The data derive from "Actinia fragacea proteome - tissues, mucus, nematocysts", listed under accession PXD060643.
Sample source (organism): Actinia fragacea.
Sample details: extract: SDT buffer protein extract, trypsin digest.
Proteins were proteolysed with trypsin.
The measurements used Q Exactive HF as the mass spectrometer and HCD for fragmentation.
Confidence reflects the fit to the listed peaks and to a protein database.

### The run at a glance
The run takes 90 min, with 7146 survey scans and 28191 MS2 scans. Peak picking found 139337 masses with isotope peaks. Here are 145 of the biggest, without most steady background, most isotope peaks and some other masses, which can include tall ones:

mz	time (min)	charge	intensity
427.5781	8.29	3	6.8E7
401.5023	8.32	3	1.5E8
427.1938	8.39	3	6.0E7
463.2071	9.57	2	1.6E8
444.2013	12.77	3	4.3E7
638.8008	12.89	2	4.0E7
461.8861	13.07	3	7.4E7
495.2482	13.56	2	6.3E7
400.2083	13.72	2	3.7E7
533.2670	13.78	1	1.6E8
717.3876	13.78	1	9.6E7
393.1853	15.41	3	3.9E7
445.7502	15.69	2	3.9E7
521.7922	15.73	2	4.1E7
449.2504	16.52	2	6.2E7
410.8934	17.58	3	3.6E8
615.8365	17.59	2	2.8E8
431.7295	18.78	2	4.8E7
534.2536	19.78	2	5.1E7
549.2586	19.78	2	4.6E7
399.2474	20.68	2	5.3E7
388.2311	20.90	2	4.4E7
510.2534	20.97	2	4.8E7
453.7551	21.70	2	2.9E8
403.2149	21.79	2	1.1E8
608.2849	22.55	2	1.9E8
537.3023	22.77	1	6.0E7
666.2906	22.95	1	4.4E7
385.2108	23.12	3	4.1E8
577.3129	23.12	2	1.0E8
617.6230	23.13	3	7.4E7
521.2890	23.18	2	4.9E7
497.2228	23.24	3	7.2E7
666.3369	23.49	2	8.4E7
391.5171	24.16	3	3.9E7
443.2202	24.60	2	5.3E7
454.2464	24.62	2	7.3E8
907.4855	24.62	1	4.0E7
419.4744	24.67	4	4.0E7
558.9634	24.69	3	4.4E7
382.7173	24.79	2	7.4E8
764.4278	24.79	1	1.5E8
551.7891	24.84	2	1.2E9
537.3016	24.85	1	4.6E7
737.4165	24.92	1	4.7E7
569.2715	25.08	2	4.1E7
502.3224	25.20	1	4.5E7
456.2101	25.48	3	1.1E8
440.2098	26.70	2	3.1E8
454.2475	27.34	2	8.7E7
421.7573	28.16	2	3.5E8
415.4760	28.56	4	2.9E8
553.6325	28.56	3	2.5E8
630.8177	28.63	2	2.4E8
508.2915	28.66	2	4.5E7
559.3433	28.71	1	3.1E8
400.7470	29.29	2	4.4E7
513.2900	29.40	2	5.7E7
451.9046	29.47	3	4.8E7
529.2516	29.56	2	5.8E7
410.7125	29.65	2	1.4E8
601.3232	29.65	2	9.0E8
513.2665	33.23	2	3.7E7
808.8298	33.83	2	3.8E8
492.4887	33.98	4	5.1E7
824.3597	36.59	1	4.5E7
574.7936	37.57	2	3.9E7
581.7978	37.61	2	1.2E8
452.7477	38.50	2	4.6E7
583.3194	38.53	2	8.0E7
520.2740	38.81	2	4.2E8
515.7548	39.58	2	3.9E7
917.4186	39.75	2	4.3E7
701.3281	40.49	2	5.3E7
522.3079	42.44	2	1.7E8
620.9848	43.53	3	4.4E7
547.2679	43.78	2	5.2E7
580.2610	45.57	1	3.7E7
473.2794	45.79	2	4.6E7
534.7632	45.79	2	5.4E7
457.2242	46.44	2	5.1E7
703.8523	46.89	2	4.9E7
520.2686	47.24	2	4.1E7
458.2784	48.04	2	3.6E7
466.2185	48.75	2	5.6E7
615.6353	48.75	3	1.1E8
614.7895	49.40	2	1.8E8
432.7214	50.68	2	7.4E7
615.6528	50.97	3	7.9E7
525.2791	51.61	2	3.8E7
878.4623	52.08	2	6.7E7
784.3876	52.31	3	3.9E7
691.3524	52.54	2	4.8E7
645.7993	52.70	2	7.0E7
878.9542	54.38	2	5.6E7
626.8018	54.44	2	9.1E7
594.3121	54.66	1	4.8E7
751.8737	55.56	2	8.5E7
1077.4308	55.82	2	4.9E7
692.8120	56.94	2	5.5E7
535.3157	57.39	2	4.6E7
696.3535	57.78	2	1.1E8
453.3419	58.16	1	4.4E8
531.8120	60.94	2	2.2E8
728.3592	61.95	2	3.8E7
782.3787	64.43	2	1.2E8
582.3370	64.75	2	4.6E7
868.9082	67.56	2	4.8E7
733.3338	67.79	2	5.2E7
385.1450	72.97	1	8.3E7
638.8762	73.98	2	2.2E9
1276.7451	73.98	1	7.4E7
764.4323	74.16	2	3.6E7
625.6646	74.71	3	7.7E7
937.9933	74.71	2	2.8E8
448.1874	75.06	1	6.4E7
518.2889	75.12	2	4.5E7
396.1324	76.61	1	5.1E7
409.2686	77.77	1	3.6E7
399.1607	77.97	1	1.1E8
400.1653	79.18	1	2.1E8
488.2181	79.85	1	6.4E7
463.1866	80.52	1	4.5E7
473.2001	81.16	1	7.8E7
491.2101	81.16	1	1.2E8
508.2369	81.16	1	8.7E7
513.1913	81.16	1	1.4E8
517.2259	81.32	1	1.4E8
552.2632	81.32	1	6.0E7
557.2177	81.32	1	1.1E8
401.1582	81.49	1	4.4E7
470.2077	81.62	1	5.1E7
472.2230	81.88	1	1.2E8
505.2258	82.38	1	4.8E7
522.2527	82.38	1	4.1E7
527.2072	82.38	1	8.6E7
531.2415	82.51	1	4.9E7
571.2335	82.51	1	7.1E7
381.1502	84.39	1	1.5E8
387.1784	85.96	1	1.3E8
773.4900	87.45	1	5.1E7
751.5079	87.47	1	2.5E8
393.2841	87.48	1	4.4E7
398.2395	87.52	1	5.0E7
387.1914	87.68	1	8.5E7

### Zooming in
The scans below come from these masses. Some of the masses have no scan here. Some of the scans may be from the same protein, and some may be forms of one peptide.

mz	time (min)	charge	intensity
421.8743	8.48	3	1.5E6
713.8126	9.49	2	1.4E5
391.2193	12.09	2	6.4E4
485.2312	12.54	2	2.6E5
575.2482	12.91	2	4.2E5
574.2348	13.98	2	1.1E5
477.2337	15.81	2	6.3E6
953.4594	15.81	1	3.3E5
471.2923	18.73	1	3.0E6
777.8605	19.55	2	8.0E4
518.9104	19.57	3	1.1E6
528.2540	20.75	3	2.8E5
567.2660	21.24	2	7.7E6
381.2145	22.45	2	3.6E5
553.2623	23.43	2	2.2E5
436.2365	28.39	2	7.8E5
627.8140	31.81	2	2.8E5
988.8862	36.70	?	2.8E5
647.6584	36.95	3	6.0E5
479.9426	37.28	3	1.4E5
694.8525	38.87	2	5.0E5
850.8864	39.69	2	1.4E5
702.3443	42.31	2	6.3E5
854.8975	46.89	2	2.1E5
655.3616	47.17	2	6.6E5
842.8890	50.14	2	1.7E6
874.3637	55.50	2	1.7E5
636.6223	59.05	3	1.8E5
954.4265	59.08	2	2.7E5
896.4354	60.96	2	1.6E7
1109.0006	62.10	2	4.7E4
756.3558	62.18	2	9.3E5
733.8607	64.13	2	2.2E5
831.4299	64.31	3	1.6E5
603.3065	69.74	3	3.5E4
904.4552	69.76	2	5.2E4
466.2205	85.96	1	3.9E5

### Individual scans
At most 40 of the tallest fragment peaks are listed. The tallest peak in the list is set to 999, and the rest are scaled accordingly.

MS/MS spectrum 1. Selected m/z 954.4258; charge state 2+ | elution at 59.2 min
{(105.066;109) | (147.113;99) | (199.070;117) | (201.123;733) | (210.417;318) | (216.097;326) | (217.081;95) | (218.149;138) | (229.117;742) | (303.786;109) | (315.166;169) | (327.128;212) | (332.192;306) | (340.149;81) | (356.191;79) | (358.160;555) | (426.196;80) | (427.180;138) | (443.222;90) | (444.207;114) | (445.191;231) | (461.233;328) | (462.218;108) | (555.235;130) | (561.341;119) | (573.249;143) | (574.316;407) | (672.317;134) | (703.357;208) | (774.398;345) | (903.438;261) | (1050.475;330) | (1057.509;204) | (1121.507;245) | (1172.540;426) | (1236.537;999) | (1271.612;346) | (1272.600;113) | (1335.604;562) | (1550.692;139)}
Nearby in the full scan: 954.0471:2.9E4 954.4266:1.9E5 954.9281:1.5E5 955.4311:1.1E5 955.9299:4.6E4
Proposed peptide: DLESQVDAM[Oxidation]EAELENAK - high
Peak labels: {"147.113": "y1", "218.149": "y2", "332.192": "y3", "461.233": "y4", "574.316": "y5", "703.357": "y6", "774.398": "y7", "903.438": "y8", "1050.475": "y9", "1121.507": "y10", "1236.537": "y11", "1335.604": "y12", "1550.692": "y14", "229.117": "b2", "358.160": "b3", "445.191": "b4", "573.249": "b5", "672.317": "b6", "315.166": "y3-NH3", "443.222": "y4-H2O", "444.207": "y4-NH3", "1057.509": "y10-CH4SO", "1172.540": "y11-CH4SO", "1271.612": "y12-CH4SO", "340.149": "b3-H2O", "427.180": "b4-H2O", "555.235": "b5-H2O", "201.123": "a2", "199.070": "int(ES-H2O)", "216.097": "int(SQ)", "217.081": "int(ES)"}

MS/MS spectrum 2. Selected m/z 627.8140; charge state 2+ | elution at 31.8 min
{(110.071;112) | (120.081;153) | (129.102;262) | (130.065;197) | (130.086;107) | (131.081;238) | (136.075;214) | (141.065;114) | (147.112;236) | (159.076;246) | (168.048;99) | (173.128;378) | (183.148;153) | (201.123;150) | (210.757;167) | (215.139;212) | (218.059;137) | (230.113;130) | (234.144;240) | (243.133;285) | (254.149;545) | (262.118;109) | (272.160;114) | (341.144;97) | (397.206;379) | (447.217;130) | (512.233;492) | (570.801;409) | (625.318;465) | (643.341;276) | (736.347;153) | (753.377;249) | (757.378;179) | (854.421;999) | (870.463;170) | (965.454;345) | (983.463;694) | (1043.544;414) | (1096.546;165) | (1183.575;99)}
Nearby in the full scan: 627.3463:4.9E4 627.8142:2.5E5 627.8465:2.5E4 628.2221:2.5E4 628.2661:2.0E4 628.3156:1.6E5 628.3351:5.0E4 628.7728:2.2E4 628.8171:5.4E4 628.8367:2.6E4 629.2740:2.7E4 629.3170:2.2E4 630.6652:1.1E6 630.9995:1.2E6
Proposed peptide: ASLETQIDYSK - high
Peak labels: {"147.112": "y1", "234.144": "y2", "397.206": "y3", "512.233": "y4", "625.318": "y5", "753.377": "y6", "854.421": "y7", "983.463": "y8", "1096.546": "y9", "1183.575": "y10", "159.076": "b2", "272.160": "b3", "129.102": "y1-H2O", "130.086": "y1-NH3", "736.347": "y6-NH3", "965.454": "y8-H2O", "141.065": "b2-H2O", "254.149": "b3-H2O", "131.081": "a2", "173.128": "int(SL-CO)", "201.123": "int(SL)", "215.139": "int(LE-CO)", "230.113": "int(TQ)", "243.133": "int(LE)", "136.075": "Y immonium"}

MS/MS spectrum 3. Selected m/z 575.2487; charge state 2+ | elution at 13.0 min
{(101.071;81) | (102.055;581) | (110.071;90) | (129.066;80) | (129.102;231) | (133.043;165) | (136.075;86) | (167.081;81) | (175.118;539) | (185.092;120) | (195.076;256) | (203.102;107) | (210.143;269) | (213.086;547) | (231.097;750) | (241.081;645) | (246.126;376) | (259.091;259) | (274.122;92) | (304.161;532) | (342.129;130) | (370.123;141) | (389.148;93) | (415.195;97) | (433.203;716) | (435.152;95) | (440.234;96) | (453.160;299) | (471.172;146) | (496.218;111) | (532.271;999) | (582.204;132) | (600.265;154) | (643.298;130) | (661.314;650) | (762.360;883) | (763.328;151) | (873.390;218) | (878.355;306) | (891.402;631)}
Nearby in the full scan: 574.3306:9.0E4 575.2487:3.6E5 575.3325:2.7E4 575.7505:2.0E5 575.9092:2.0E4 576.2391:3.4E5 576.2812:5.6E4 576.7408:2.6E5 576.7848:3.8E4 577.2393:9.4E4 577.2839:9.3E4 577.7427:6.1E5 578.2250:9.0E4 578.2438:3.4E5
Proposed peptide: EEETEVEER - high
Peak labels: {"175.118": "y1", "304.161": "y2", "433.203": "y3", "532.271": "y4", "661.314": "y5", "762.360": "y6", "891.402": "y7", "259.091": "b2", "415.195": "y3-H2O", "643.298": "y5-H2O", "873.390": "y7-H2O", "241.081": "b2-H2O", "370.123": "b3-H2O", "471.172": "b4-H2O", "102.055": "a1", "231.097": "a2"}

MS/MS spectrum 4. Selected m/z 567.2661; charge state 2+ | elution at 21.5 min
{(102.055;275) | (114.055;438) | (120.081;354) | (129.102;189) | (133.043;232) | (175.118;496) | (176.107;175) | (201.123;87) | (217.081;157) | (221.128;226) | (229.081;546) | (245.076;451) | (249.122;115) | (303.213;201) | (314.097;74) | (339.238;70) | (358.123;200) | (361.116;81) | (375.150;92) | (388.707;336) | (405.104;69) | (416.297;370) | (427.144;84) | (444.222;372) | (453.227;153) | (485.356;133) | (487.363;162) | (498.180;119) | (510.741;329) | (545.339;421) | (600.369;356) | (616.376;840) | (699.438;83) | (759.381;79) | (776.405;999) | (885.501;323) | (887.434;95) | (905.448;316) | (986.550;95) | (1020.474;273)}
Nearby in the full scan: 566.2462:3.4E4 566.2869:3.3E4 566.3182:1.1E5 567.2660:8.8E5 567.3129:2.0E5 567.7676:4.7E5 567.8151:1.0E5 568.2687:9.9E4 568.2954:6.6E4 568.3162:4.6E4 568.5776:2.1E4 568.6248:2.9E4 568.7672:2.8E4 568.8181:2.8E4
Proposed peptide: [Acetyl]-ADEC[Carbamidomethyl]AELKR - high
Peak labels: {"175.118": "y1", "303.213": "y2", "416.297": "y3", "545.339": "y4", "616.376": "y5", "776.405": "y6", "388.707": "y6++", "905.448": "y7", "453.227": "y7++", "1020.474": "y8", "510.741": "y8++", "114.055": "b1", "229.081": "b2", "358.123": "b3", "759.381": "y6-NH3", "887.434": "y7-H2O", "444.222": "y7-H2O++", "217.081": "int(DE-CO)", "245.076": "int(DE)", "361.116": "int(EC[Carbamidomethyl]A)", "405.104": "int(DEC[Carbamidomethyl])", "102.055": "E immonium", "133.043": "C(cam) immonium"}

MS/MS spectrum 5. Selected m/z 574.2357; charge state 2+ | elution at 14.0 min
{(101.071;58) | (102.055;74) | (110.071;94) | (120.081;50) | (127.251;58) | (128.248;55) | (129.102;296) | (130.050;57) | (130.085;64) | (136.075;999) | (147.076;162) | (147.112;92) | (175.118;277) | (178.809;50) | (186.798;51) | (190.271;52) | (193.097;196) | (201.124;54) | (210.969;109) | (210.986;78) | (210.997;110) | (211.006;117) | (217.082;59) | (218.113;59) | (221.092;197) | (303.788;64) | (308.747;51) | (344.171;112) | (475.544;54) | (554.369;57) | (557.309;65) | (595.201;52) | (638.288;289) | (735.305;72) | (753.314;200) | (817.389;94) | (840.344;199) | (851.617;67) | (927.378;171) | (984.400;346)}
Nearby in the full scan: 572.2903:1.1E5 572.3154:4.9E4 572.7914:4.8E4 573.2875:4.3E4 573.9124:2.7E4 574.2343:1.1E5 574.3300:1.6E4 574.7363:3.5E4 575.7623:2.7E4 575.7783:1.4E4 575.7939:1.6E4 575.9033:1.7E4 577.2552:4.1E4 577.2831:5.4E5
Proposed peptide: YGSSN[Deamidated]GYQDR - high
Peak labels: {"175.118": "y1", "638.288": "y5", "753.314": "y6", "840.344": "y7", "927.378": "y8", "984.400": "y9", "221.092": "b2", "735.305": "y6-H2O", "193.097": "a2", "101.071": "Q immonium", "136.075": "Y immonium"}

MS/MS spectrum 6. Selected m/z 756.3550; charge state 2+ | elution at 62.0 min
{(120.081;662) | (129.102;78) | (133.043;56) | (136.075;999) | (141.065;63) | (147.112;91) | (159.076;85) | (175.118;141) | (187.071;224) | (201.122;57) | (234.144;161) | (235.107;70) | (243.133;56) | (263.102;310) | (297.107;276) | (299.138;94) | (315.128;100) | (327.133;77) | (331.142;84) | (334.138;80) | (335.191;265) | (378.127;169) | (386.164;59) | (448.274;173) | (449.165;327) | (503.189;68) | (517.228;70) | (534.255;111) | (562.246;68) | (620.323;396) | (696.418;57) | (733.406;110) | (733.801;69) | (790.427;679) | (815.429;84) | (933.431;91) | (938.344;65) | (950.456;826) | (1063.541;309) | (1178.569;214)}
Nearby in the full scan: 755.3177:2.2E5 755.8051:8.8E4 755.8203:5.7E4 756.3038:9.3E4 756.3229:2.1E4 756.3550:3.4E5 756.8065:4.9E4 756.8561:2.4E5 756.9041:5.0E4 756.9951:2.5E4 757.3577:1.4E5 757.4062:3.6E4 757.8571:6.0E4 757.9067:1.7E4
Proposed peptide: unassigned

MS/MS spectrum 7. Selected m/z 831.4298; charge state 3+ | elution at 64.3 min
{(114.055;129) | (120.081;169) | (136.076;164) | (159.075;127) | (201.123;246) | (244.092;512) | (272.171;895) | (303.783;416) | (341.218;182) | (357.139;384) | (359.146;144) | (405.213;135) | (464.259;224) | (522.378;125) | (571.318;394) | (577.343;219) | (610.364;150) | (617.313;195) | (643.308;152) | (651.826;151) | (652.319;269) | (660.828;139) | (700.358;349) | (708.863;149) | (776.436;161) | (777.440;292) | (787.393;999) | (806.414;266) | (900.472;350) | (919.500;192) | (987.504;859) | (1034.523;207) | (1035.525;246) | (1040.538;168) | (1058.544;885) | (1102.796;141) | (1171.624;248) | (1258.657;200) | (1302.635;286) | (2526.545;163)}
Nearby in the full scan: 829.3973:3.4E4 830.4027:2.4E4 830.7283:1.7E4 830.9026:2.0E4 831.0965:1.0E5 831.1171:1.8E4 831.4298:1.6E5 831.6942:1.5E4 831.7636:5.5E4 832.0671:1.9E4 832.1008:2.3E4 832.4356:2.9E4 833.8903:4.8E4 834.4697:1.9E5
Proposed peptide: unknown

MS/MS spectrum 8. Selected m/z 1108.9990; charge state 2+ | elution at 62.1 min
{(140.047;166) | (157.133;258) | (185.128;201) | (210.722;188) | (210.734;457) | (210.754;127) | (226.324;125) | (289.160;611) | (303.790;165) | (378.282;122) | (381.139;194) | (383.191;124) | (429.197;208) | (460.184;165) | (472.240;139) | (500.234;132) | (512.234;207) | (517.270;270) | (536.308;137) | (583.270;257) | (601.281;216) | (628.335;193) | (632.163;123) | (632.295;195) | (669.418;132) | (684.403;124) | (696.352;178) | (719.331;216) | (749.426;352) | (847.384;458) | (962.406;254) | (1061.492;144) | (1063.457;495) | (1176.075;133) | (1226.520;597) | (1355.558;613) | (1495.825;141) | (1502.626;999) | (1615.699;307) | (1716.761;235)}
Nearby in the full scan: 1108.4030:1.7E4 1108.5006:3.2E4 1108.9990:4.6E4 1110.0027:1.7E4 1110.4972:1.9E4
Proposed peptide: AIEDATLFEYTDQSDLDNR picked at isotope +1 - high
Peak labels: {"289.160": "y2", "517.270": "y4", "632.295": "y5", "719.331": "y6", "847.384": "y7", "962.406": "y8", "1063.457": "y9", "1226.520": "y10", "1355.558": "y11", "1502.626": "y12", "1615.699": "y13", "1716.761": "y14", "185.128": "b2", "429.197": "b4", "500.234": "b5", "601.281": "b6", "583.270": "b6-H2O", "696.352": "b7-H2O", "157.133": "a2", "472.240": "a5"}

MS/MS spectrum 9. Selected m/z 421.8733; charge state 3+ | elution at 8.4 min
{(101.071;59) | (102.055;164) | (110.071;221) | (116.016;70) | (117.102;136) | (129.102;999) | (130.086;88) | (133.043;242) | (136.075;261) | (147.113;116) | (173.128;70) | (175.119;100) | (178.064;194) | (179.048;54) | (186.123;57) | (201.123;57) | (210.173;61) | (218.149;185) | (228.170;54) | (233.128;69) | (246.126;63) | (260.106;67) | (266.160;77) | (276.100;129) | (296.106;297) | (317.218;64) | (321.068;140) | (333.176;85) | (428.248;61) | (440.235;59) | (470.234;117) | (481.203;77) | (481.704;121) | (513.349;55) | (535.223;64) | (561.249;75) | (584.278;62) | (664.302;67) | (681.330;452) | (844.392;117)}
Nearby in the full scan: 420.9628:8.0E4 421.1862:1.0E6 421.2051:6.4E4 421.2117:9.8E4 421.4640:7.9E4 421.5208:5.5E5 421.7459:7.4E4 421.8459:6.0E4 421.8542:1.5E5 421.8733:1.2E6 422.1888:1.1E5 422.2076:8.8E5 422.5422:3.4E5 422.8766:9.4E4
Proposed peptide: TKESDEQEVKA - medium
Peak labels: {"218.149": "y2", "317.218": "y3", "561.249": "b5", "201.123": "y2-NH3", "428.248": "y4-H2O", "101.071": "Q immonium", "102.055": "E immonium"}

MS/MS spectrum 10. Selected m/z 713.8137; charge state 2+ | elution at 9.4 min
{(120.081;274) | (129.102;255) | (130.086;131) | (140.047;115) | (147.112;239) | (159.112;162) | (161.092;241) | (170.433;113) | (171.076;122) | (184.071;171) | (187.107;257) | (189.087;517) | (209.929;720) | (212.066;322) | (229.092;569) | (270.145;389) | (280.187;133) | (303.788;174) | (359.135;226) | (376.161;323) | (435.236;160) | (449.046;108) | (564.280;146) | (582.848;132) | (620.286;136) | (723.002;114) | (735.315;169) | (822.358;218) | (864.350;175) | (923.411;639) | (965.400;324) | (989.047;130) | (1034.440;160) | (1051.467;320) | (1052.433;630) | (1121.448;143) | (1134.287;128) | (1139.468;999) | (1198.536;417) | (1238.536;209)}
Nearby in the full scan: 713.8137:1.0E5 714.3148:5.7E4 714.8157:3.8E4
Proposed peptide: TSVSSTEDNTED[Methyl]K - low; or TSVSSTEDNTE[Methyl]DK - very low
Peak labels for the first candidate: {"147.112": "y1", "620.286": "y5", "735.315": "y6", "864.350": "y7", "965.400": "y8", "1052.433": "y9", "1139.468": "y10", "1238.536": "y11", "189.087": "b2", "129.102": "y1-H2O", "130.086": "y1-NH3", "1121.448": "y10-H2O", "171.076": "b2-H2O", "270.145": "b3-H2O", "161.092": "a2", "159.112": "int(SV-CO)", "187.107": "int(SV)"}

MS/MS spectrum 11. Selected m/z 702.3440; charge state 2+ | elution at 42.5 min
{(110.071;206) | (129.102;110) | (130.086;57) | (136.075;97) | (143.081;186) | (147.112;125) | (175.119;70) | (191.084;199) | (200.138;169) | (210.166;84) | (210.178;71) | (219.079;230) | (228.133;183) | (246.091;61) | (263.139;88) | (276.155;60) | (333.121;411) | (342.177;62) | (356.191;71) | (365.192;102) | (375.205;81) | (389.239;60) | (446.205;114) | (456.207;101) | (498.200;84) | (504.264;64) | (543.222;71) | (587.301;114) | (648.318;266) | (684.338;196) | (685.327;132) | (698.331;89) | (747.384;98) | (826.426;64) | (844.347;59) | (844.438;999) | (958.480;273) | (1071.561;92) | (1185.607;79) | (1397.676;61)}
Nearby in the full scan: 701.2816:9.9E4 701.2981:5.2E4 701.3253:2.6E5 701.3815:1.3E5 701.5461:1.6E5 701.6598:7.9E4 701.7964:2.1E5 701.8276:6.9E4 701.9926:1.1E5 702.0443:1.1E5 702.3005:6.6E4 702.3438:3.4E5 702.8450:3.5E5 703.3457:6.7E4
Proposed peptide: SMNLNPVGSDLEK - high
Peak labels: {"147.112": "y1", "276.155": "y2", "389.239": "y3", "504.264": "y4", "648.318": "y6", "747.384": "y7", "844.438": "y8", "958.480": "y9", "1071.561": "y10", "1185.607": "y11", "219.079": "b2", "333.121": "b3", "446.205": "b4", "129.102": "y1-H2O", "130.086": "y1-NH3", "365.192": "y7-H2O++", "826.426": "y8-H2O", "543.222": "b5-NH3", "191.084": "a2", "200.138": "int(NL-CO)", "228.133": "int(NL)", "246.091": "int(MN)", "342.177": "int(NLN)", "456.207": "int(PVGSD)"}

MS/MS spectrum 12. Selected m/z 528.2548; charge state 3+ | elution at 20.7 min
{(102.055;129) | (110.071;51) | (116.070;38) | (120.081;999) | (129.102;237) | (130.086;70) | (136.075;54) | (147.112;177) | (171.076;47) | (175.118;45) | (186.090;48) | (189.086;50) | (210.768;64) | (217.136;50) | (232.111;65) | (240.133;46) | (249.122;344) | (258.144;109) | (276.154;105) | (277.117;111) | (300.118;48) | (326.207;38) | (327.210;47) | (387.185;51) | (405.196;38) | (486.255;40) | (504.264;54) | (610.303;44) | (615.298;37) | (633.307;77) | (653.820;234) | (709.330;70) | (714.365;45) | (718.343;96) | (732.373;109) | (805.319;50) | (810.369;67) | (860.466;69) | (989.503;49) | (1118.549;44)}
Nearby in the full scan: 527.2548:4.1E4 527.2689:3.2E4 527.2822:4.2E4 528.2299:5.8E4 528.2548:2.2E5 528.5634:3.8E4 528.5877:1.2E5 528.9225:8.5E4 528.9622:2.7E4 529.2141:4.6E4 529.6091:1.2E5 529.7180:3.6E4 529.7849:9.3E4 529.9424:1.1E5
Proposed peptide: FESTEEKAE[Methyl]IEEK - medium
Peak labels: {"147.112": "y1", "276.154": "y2", "405.196": "y3", "732.373": "y6", "860.466": "y7", "989.503": "y8", "1118.549": "y9", "610.303": "y10++", "653.820": "y11++", "718.343": "y12++", "277.117": "b2", "129.102": "y1-H2O", "130.086": "y1-NH3", "258.144": "y2-H2O", "387.185": "y3-H2O", "714.365": "y6-H2O", "486.255": "y8-H2O++", "709.330": "y12-H2O++", "249.122": "a2", "171.076": "int(ST-H2O)", "189.086": "int(ST)", "102.055": "E immonium", "120.081": "F immonium"}

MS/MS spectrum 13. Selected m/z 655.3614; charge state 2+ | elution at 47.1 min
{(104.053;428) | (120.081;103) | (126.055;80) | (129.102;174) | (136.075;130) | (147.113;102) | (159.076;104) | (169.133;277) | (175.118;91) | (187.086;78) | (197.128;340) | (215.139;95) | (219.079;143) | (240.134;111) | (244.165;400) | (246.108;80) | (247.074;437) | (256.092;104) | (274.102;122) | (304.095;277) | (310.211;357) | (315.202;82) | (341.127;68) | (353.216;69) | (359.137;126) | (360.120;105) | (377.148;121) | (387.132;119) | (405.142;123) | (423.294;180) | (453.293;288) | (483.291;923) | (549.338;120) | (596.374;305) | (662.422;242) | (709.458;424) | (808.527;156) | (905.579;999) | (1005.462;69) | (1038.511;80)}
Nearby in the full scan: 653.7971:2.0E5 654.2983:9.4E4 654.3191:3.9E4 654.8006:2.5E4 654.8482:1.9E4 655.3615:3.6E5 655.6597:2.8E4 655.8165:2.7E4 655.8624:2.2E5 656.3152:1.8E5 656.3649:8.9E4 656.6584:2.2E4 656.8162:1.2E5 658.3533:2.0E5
Proposed peptide: MDGTPVIIPAAPK - high
Peak labels: {"147.113": "y1", "244.165": "y2", "315.202": "y3", "483.291": "y5", "596.374": "y6", "709.458": "y7", "808.527": "y8", "905.579": "y9", "453.293": "y9++", "247.074": "b2", "304.095": "b3", "405.142": "b4", "129.102": "y1-H2O", "387.132": "b4-H2O", "219.079": "a2", "377.148": "a4", "159.076": "int(GT)", "169.133": "int(PV-CO)", "197.128": "int(PV)", "240.134": "int(PAA)", "256.092": "int(DGT-H2O)", "274.102": "int(DGT)", "310.211": "int(PVI)", "353.216": "int(IPAA)", "423.294": "int(PVII)", "104.053": "M immonium"}

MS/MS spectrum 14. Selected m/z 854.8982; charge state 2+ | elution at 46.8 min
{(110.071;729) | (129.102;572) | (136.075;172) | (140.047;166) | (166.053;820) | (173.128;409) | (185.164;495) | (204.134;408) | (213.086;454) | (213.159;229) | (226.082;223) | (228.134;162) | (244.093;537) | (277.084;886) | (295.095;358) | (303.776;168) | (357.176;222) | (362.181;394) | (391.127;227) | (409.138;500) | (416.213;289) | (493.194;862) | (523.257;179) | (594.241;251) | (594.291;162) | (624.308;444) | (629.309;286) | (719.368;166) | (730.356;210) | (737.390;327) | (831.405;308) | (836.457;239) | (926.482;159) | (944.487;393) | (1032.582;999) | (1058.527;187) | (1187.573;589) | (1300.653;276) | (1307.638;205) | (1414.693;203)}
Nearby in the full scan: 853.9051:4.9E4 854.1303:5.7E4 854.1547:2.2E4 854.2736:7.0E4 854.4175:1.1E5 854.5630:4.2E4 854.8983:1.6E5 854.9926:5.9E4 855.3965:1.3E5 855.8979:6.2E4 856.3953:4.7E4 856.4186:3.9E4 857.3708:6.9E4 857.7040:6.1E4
Proposed peptide: KEELETTLNELNEM[Oxidation] - high
Peak labels: {"166.053": "y1", "295.095": "y2", "409.138": "y3", "629.309": "b5", "730.356": "b6", "831.405": "b7", "416.213": "b7++", "944.487": "b8", "1058.527": "b9", "1187.573": "b10", "594.291": "b10++", "1300.653": "b11", "1414.693": "b12", "277.084": "y2-H2O", "391.127": "y3-H2O", "926.482": "b8-H2O", "357.176": "int(LNE)"}

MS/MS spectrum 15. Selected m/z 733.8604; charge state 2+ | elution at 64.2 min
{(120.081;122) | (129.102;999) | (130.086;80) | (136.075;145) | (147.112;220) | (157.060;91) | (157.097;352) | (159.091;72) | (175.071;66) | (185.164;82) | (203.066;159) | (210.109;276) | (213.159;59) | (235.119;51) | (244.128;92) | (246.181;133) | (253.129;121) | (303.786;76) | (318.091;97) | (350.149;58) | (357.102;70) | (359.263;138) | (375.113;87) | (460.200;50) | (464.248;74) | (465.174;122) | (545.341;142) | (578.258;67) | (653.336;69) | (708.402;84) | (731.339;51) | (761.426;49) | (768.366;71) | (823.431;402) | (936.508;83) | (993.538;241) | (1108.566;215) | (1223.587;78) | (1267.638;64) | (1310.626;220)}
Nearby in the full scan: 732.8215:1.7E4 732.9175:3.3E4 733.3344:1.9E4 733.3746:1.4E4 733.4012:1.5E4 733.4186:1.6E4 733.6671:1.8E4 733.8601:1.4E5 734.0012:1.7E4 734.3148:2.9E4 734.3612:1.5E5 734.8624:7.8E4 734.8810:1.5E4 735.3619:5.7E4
Proposed peptide: GVSDDGIDYWLVK - high
Peak labels: {"147.112": "y1", "246.181": "y2", "359.263": "y3", "545.341": "y4", "708.402": "y5", "823.431": "y6", "936.508": "y7", "993.538": "y8", "1108.566": "y9", "1223.587": "y10", "1310.626": "y11", "157.097": "b2", "244.128": "b3", "130.086": "y1-NH3", "129.102": "a2", "175.071": "int(SD-CO)", "185.164": "int(LV-CO)", "203.066": "int(SD)", "213.159": "int(LV)", "318.091": "int(SDD)", "350.149": "int(YW)", "375.113": "int(SDDG)", "465.174": "int(DYW)", "578.258": "int(IDYW)", "136.075": "Y immonium", "159.091": "W immonium"}

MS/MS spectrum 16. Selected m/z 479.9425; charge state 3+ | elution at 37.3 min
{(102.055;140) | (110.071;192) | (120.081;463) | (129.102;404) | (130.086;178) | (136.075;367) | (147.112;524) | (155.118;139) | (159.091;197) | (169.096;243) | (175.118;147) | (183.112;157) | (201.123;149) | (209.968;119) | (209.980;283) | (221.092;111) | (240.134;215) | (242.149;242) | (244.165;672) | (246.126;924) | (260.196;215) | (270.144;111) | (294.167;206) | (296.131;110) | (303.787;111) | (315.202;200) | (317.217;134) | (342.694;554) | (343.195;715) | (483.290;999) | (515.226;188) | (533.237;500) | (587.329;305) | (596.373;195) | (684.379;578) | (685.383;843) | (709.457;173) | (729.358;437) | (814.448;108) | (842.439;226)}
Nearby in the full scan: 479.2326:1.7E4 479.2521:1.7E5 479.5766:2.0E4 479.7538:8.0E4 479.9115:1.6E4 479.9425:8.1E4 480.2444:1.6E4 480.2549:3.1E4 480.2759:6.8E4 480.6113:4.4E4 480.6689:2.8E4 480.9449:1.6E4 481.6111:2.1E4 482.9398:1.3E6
Compared with scan 13, this peptide measures about 128.10 Da heavier. The peaks in common include that scan's y1, y2, y3, y5, y6 and y7. Moved by the same mass: that scan's b4 to 533.237 (b5 here).
Proposed peptide: KMDGTPVIIPAAPK - high
Peak labels: {"147.112": "y1", "244.165": "y2", "315.202": "y3", "483.290": "y5", "242.149": "y5++", "596.373": "y6", "709.457": "y7", "533.237": "b5", "729.358": "b7", "842.439": "b8", "129.102": "y1-H2O", "130.086": "y1-NH3", "515.226": "b5-H2O", "814.448": "a8", "240.134": "int(PAA)"}

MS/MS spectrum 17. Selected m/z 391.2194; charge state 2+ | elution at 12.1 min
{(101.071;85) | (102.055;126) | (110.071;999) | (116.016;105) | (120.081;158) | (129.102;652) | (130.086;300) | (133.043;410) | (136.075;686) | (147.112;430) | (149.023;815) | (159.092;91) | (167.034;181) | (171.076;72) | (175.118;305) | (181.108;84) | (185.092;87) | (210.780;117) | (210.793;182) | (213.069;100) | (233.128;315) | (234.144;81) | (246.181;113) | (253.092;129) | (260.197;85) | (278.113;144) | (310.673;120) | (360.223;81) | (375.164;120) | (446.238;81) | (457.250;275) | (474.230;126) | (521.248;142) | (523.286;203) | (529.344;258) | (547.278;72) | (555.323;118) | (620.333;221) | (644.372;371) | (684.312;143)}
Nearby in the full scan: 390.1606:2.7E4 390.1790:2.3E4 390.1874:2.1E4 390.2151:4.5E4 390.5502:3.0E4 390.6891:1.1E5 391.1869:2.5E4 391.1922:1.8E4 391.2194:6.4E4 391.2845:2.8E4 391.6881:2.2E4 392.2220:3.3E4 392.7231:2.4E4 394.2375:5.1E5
Proposed peptide: unassigned

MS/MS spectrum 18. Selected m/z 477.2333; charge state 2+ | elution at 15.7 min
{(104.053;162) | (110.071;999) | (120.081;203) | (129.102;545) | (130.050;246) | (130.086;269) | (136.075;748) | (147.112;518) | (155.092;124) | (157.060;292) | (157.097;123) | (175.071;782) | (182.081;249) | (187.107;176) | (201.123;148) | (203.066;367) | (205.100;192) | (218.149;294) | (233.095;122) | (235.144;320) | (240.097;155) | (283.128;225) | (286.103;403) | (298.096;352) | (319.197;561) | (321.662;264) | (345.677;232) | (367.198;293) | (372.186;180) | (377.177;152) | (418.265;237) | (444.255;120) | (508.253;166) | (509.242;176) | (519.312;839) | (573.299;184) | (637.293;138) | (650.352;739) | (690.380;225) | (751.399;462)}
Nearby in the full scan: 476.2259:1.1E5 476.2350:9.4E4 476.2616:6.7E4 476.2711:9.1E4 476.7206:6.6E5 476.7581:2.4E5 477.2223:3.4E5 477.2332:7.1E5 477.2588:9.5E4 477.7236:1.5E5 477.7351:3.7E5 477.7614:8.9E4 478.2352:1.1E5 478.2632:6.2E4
Proposed peptide: DSTMTVTAK - high
Peak labels: {"147.112": "y1", "218.149": "y2", "319.197": "y3", "418.265": "y4", "519.312": "y5", "650.352": "y6", "751.399": "y7", "203.066": "b2", "129.102": "y1-H2O", "130.086": "y1-NH3", "201.123": "y2-NH3", "367.198": "y7-H2O++", "286.103": "b3-H2O", "175.071": "a2", "205.100": "int(TM-CO)", "233.095": "int(TM)", "104.053": "M immonium"}

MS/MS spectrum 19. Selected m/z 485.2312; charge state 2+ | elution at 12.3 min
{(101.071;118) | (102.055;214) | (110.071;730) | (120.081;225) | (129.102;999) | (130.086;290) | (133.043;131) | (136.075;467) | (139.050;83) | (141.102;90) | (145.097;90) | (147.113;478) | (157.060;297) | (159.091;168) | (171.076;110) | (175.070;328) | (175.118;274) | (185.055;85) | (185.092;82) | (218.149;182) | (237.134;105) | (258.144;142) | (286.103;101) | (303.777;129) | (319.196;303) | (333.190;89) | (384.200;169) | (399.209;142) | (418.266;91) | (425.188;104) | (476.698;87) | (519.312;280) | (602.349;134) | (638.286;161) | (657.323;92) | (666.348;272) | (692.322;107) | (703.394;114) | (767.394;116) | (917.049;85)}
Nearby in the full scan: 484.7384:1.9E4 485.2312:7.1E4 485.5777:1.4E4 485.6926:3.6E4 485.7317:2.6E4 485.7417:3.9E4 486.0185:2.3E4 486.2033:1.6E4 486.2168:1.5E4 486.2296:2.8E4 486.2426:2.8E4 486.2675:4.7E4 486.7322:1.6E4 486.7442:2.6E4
Compared with scan 18, the neutral mass is about 16.00 Da heavier. Recurring here: that scan's y1, y2, y3, y4 and y5. Moved by the same mass: scan 18's y6 to 666.348, y7 to 767.394.
Proposed peptide: DSTM[Oxidation]TVTAK - high
Peak labels: {"147.113": "y1", "218.149": "y2", "319.196": "y3", "418.266": "y4", "519.312": "y5", "666.348": "y6", "767.394": "y7", "384.200": "y7++", "129.102": "y1-H2O", "130.086": "y1-NH3", "602.349": "y6-CH4SO", "703.394": "y7-CH4SO", "185.055": "b2-H2O", "286.103": "b3-H2O", "175.070": "a2"}

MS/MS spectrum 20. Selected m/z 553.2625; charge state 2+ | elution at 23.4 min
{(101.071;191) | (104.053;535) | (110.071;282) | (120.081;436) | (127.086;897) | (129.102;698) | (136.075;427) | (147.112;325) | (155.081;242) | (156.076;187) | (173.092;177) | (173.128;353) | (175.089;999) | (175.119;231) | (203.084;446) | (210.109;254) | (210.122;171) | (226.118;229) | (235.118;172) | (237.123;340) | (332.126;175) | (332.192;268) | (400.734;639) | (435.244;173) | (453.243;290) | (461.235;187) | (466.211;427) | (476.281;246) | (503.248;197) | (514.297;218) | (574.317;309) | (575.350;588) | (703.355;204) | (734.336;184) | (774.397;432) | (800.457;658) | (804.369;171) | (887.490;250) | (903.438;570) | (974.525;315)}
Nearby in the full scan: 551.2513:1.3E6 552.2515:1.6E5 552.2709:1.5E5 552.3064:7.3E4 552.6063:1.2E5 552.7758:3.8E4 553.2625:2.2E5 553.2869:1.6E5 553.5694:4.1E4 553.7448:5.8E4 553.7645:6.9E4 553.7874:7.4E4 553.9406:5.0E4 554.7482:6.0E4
Against scan 1, this peptide measures about 802.33 Da lighter. Shared peaks include that scan's y1, y3, y4, y5, y6, y7 and y8.
Proposed peptide: AMEAELENAK - high
Peak labels: {"147.112": "y1", "332.192": "y3", "461.235": "y4", "574.317": "y5", "703.355": "y6", "774.397": "y7", "903.438": "y8", "203.084": "b2", "332.126": "b3", "129.102": "y1-H2O", "175.089": "a2", "104.053": "M immonium"}

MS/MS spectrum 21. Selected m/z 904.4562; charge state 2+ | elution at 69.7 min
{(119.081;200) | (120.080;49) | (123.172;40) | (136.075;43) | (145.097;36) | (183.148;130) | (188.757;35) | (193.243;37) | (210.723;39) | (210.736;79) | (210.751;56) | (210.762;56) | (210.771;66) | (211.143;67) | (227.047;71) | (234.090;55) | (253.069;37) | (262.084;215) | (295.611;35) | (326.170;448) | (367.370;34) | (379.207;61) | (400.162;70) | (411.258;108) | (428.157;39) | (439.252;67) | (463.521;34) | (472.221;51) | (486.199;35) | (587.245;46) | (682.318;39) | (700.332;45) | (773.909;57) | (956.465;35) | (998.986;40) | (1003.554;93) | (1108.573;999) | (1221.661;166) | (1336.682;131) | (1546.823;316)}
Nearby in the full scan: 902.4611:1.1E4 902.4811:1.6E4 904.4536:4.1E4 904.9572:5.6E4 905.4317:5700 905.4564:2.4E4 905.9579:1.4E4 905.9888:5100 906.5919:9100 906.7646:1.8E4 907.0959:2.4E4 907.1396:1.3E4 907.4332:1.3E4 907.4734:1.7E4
Proposed peptide: TC[Carbamidomethyl]PLDIPQYELVGFR - fairly high
Peak labels: {"379.207": "y3", "1108.573": "y9", "1221.661": "y10", "1336.682": "y11", "1546.823": "y13", "773.909": "y13++", "262.084": "b2", "472.221": "b4", "587.245": "b5", "700.332": "b6", "682.318": "b6-H2O", "234.090": "a2", "183.148": "int(PL-CO)", "211.143": "int(PL)", "326.170": "int(PLD)", "439.252": "int(PLDI)", "486.199": "int(C[Carbamidomethyl]PLD)", "120.080": "F immonium", "136.075": "Y immonium"}

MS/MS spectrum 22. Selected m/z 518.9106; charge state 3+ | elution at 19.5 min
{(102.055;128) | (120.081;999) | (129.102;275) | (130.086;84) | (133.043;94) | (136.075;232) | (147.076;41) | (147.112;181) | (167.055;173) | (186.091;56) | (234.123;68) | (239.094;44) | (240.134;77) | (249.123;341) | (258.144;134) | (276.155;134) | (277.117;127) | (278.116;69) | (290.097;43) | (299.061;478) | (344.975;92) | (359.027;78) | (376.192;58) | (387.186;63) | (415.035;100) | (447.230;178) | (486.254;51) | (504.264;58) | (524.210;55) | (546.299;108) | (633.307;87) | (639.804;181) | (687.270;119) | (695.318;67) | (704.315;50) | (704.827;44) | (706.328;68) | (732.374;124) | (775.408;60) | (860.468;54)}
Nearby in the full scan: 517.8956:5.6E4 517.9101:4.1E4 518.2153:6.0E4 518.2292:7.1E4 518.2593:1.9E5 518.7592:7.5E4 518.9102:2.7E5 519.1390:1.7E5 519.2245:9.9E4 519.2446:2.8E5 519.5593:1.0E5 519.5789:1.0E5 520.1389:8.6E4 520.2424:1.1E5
Proposed peptide: FESSDEKVEVEEK - high
Peak labels: {"147.112": "y1", "276.155": "y2", "504.264": "y4", "633.307": "y5", "732.374": "y6", "860.468": "y7", "639.804": "y11++", "277.117": "b2", "129.102": "y1-H2O", "130.086": "y1-NH3", "258.144": "y2-H2O", "387.186": "y3-H2O", "486.254": "y4-H2O", "695.318": "y12-H2O++", "249.123": "a2", "290.097": "int(SSD)", "102.055": "E immonium", "120.081": "F immonium"}

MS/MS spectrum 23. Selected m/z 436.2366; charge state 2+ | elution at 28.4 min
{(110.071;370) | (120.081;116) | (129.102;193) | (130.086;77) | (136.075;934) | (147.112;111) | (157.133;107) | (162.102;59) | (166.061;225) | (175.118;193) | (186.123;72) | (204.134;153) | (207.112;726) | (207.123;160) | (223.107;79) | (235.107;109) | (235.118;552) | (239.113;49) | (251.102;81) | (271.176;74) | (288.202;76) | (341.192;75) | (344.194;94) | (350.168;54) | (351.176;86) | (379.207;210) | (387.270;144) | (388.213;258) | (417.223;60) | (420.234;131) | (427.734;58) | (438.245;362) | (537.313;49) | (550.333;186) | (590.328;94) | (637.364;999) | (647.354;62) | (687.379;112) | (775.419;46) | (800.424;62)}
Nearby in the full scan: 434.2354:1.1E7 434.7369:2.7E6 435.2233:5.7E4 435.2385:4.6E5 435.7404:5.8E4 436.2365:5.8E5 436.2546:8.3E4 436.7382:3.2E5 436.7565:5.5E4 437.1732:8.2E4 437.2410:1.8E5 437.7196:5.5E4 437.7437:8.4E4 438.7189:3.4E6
Proposed peptide: AYSYVIR - high
Peak labels: {"175.118": "y1", "288.202": "y2", "387.270": "y3", "550.333": "y4", "637.364": "y5", "800.424": "y6", "235.107": "b2", "271.176": "y2-NH3", "207.112": "a2", "223.107": "int(YS-CO)", "251.102": "int(YS)", "350.168": "int(SYV)", "136.075": "Y immonium"}

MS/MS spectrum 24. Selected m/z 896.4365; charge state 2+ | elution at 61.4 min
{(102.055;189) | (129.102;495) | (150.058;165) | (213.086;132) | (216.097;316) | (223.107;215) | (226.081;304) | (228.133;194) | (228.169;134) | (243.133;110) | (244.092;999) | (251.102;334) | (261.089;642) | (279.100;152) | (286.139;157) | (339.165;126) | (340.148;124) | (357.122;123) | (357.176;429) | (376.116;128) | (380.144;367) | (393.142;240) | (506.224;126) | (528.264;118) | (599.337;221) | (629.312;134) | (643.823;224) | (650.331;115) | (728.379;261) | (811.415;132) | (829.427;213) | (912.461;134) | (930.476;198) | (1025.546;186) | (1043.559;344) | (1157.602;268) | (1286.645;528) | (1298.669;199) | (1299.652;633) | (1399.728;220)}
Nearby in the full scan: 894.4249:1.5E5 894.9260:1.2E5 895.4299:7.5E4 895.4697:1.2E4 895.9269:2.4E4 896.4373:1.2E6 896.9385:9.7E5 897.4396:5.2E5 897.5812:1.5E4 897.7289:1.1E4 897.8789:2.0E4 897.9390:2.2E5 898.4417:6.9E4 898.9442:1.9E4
Proposed peptide: VKEELETTLNELNEM - high
Peak labels: {"150.058": "y1", "279.100": "y2", "393.142": "y3", "506.224": "y4", "228.169": "b2", "599.337": "b5", "728.379": "b6", "829.427": "b7", "930.476": "b8", "1043.559": "b9", "1157.602": "b10", "1286.645": "b11", "643.823": "b11++", "1399.728": "b12", "261.089": "y2-H2O", "376.116": "y3-NH3", "811.415": "b7-H2O", "912.461": "b8-H2O", "1025.546": "b9-H2O", "216.097": "int(NE-CO)", "226.081": "int(NE-H2O)", "228.133": "int(LN)", "243.133": "int(EL)", "244.092": "int(NE)", "339.165": "int(LNE-H2O)", "357.176": "int(LNE)", "102.055": "E immonium"}

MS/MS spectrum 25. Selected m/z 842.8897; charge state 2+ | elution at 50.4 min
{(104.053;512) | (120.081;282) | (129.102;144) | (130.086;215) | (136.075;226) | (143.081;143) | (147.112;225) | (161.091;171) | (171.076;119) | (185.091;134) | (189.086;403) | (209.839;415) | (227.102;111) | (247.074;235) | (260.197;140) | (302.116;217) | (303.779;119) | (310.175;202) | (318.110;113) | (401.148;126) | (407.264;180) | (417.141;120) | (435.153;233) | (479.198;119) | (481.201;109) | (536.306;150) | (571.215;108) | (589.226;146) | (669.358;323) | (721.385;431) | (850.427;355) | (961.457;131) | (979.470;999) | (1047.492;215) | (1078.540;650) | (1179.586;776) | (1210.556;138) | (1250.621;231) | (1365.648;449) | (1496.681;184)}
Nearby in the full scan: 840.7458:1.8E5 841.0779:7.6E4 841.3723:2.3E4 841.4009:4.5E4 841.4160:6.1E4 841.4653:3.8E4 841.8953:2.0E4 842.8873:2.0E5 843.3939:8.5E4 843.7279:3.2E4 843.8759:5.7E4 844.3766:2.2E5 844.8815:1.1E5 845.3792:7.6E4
Proposed peptide: not identified

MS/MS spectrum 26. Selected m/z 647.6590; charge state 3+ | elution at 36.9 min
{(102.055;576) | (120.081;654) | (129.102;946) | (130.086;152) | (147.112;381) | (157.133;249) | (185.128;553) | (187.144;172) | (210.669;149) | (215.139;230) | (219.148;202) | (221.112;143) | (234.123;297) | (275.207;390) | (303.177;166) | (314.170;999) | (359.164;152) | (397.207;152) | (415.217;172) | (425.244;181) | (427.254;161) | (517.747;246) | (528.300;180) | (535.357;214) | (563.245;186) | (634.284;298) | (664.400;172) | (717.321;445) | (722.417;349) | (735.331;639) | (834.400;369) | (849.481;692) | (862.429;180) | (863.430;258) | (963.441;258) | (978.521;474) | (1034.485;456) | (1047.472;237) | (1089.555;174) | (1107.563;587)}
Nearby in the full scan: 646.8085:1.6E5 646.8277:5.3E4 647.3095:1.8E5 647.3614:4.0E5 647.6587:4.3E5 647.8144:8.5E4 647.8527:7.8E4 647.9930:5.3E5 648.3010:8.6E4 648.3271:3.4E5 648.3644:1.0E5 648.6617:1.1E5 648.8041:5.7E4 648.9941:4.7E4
Proposed peptide: unassigned

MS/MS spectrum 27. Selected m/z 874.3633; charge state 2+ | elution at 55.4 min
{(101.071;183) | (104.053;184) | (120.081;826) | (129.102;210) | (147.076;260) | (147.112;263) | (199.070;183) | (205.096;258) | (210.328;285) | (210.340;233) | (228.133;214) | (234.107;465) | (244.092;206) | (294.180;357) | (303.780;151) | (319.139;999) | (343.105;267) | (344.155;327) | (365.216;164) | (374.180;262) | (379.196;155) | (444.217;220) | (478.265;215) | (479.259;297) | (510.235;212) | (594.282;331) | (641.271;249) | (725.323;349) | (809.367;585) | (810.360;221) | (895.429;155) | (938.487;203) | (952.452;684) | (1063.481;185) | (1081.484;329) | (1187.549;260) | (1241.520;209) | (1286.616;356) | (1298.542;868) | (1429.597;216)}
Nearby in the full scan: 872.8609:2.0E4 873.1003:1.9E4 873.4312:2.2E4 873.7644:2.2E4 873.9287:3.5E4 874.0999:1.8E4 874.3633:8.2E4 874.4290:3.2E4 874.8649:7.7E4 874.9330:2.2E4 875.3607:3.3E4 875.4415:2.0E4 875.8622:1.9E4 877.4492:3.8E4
Proposed peptide: FGNNGC[Carbamidomethyl]EGGLM[Oxidation]DNAFK picked at isotope +1 - fairly high
Peak labels: {"147.112": "y1", "294.180": "y2", "365.216": "y3", "479.259": "y4", "594.282": "y5", "205.096": "b2", "319.139": "b3", "129.102": "y1-H2O", "228.133": "int(GGL)", "244.092": "int(EGG)", "104.053": "M immonium", "120.081": "F immonium"}

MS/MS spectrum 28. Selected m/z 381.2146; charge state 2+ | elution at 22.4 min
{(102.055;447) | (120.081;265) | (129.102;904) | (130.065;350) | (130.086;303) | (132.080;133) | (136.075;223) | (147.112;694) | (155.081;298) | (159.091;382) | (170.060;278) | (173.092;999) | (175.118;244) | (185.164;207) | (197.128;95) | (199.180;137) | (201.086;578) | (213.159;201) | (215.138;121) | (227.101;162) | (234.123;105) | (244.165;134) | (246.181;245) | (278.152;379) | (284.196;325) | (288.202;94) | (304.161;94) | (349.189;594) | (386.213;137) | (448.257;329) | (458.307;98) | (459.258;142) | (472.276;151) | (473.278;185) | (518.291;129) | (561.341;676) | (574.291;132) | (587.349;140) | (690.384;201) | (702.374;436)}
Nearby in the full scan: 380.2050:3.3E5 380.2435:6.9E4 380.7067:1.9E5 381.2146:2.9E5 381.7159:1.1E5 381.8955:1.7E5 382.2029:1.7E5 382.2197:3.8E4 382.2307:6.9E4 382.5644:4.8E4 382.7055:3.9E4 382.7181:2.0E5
Proposed peptide: AEVLAMK - low; or AEVIAMK - low
Peak labels for the first candidate: {"147.112": "y1", "278.152": "y2", "349.189": "y3", "561.341": "y5", "690.384": "y6", "201.086": "b2", "129.102": "y1-H2O", "130.086": "y1-NH3", "173.092": "a2", "284.196": "int(VLA)", "102.055": "E immonium"}

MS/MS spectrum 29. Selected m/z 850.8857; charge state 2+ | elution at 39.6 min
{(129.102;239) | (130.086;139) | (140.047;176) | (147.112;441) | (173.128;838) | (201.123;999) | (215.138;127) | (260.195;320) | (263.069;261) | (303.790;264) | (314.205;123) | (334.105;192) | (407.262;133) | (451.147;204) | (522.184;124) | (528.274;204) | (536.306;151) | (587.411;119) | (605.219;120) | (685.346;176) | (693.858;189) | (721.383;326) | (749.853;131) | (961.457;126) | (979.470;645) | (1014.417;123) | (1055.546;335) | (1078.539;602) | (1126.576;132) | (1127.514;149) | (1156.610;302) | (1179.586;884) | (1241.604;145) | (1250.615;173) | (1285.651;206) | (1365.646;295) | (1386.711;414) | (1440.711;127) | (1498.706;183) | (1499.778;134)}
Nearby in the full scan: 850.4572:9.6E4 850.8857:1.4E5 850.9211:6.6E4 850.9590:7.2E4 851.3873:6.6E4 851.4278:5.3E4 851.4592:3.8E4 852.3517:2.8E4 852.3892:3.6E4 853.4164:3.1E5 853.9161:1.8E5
Proposed peptide: no reliable match

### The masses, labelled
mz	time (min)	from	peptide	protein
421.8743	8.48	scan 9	TKESDEQEVKA (uncertain)	HIV Tat-specific factor 1-like (A0A6P8IJX9), if the peptide is right
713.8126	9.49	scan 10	TSVSSTEDNTED[Methyl]K (site uncertain)	Titin-like (A0A6P8ISM0)
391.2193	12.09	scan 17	unknown	-
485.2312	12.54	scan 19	DSTM[Oxidation]TVTAK	HIV Tat-specific factor 1-like (A0A6P8IJX9)
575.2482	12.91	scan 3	EEETEVEER	Titin-like (A0A6P8ISM0)
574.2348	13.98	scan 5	YGSSN[Deamidated]GYQDR	Eukaryotic translation initiation factor 4B-like isoform X1 (A0A6P8I5I8)
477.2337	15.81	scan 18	DSTMTVTAK	HIV Tat-specific factor 1-like (A0A6P8IJX9)
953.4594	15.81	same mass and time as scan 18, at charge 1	DSTMTVTAK	HIV Tat-specific factor 1-like (A0A6P8IJX9)
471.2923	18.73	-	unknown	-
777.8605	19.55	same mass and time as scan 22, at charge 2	FESSDEKVEVEEK	Titin-like (A0A6P8ISM0)
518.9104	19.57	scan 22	FESSDEKVEVEEK	Titin-like (A0A6P8ISM0)
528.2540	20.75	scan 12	FESTEEKAE[Methyl]IEEK (uncertain)	Titin-like (A0A6P8ISM0), if the peptide is right
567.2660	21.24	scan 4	[Acetyl]-ADEC[Carbamidomethyl]AELKR	HIV Tat-specific factor 1-like (A0A6P8IJX9)
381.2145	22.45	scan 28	AEVLAMK (only a guess)	Titin-like (A0A6P8ISM0), if the peptide is right
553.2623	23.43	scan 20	AMEAELENAK	Tropomyosin-like (A0A6P8IPS3)
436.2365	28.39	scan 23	AYSYVIR	Titin-like (A0A6P8ISM0)
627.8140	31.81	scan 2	ASLETQIDYSK	Eukaryotic translation initiation factor 4B-like isoform X1 (A0A6P8I5I8)
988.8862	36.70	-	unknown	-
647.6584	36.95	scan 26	unknown	-
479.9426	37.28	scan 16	KMDGTPVIIPAAPK	Titin-like (A0A6P8ISM0)
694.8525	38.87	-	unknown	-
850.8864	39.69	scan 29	unknown	-
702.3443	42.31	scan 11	SMNLNPVGSDLEK	Myosin-2 essential light chain-like (A0A6P8J4P7)
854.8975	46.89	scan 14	KEELETTLNELNEM[Oxidation]	Tropomyosin-like (A0A6P8IPS3)
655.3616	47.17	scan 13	MDGTPVIIPAAPK	Titin-like (A0A6P8ISM0)
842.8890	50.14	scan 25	unknown	-
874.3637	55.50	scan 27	FGNNGC[Carbamidomethyl]EGGLM[Oxidation]DNAFK picked at isotope +1	Cathepsin L1-like (A0A6P8J027)
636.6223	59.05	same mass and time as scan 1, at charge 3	DLESQVDAM[Oxidation]EAELENAK	Tropomyosin-like (A0A6P8IPS3)
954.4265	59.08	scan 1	DLESQVDAM[Oxidation]EAELENAK	Tropomyosin-like (A0A6P8IPS3)
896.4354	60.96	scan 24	VKEELETTLNELNEM	Tropomyosin-like (A0A6P8IPS3)
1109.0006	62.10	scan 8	AIEDATLFEYTDQSDLDNR picked at isotope +1	Carboxylic ester hydrolase (A0A6P8I6I9)
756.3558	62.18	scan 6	unknown	-
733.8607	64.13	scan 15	GVSDDGIDYWLVK	Cathepsin L1-like (A0A6P8J027)
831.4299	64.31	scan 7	unknown	-
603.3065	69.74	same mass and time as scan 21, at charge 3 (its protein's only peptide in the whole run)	TC[Carbamidomethyl]PLDIPQYELVGFR	Ankyrin repeat and SAM domain-containing protein 1A-like (A0A6P8H7P4) (rests on one peptide)
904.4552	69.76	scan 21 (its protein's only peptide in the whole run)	TC[Carbamidomethyl]PLDIPQYELVGFR	Ankyrin repeat and SAM domain-containing protein 1A-like (A0A6P8H7P4) (rests on one peptide)
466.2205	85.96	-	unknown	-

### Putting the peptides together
- Scans 1, 14, 20 and 24: 4 peptides of Tropomyosin-like (LOC116303629, A0A6P8IPS3, Actinia tenebrosa). These scans cover residues 206-222 and 228-242 of its 242 residues.
- Scans 2 and 5: 2 peptides of Eukaryotic translation initiation factor 4B-like isoform X1 (LOC116299322, A0A6P8I5I8, Actinia tenebrosa). These scans cover residues 83-93 and 213-222 of its 777 residues.
- Scans 3, 10, 13, 16, 22 and 23: 6 peptides of Titin-like (LOC116304391, A0A6P8ISM0, Actinia tenebrosa). These scans cover residues 62-74, 83-89, 278-290, 475-483 and 1506-1519 of its 1627 residues. Scans 12 and 28 may belong here too.
- Scans 4, 18 and 19: 2 peptides of HIV Tat-specific factor 1-like (LOC116301984, A0A6P8IJX9, Actinia tenebrosa). These scans cover residues 2-19 of its 202 residues. Scan 9 may belong here too.
- Scans 15 and 27: 2 peptides of Cathepsin L1-like (LOC116305713, A0A6P8J027, Actinia tenebrosa). These scans cover residues 173-188 and 285-297 of its 331 residues.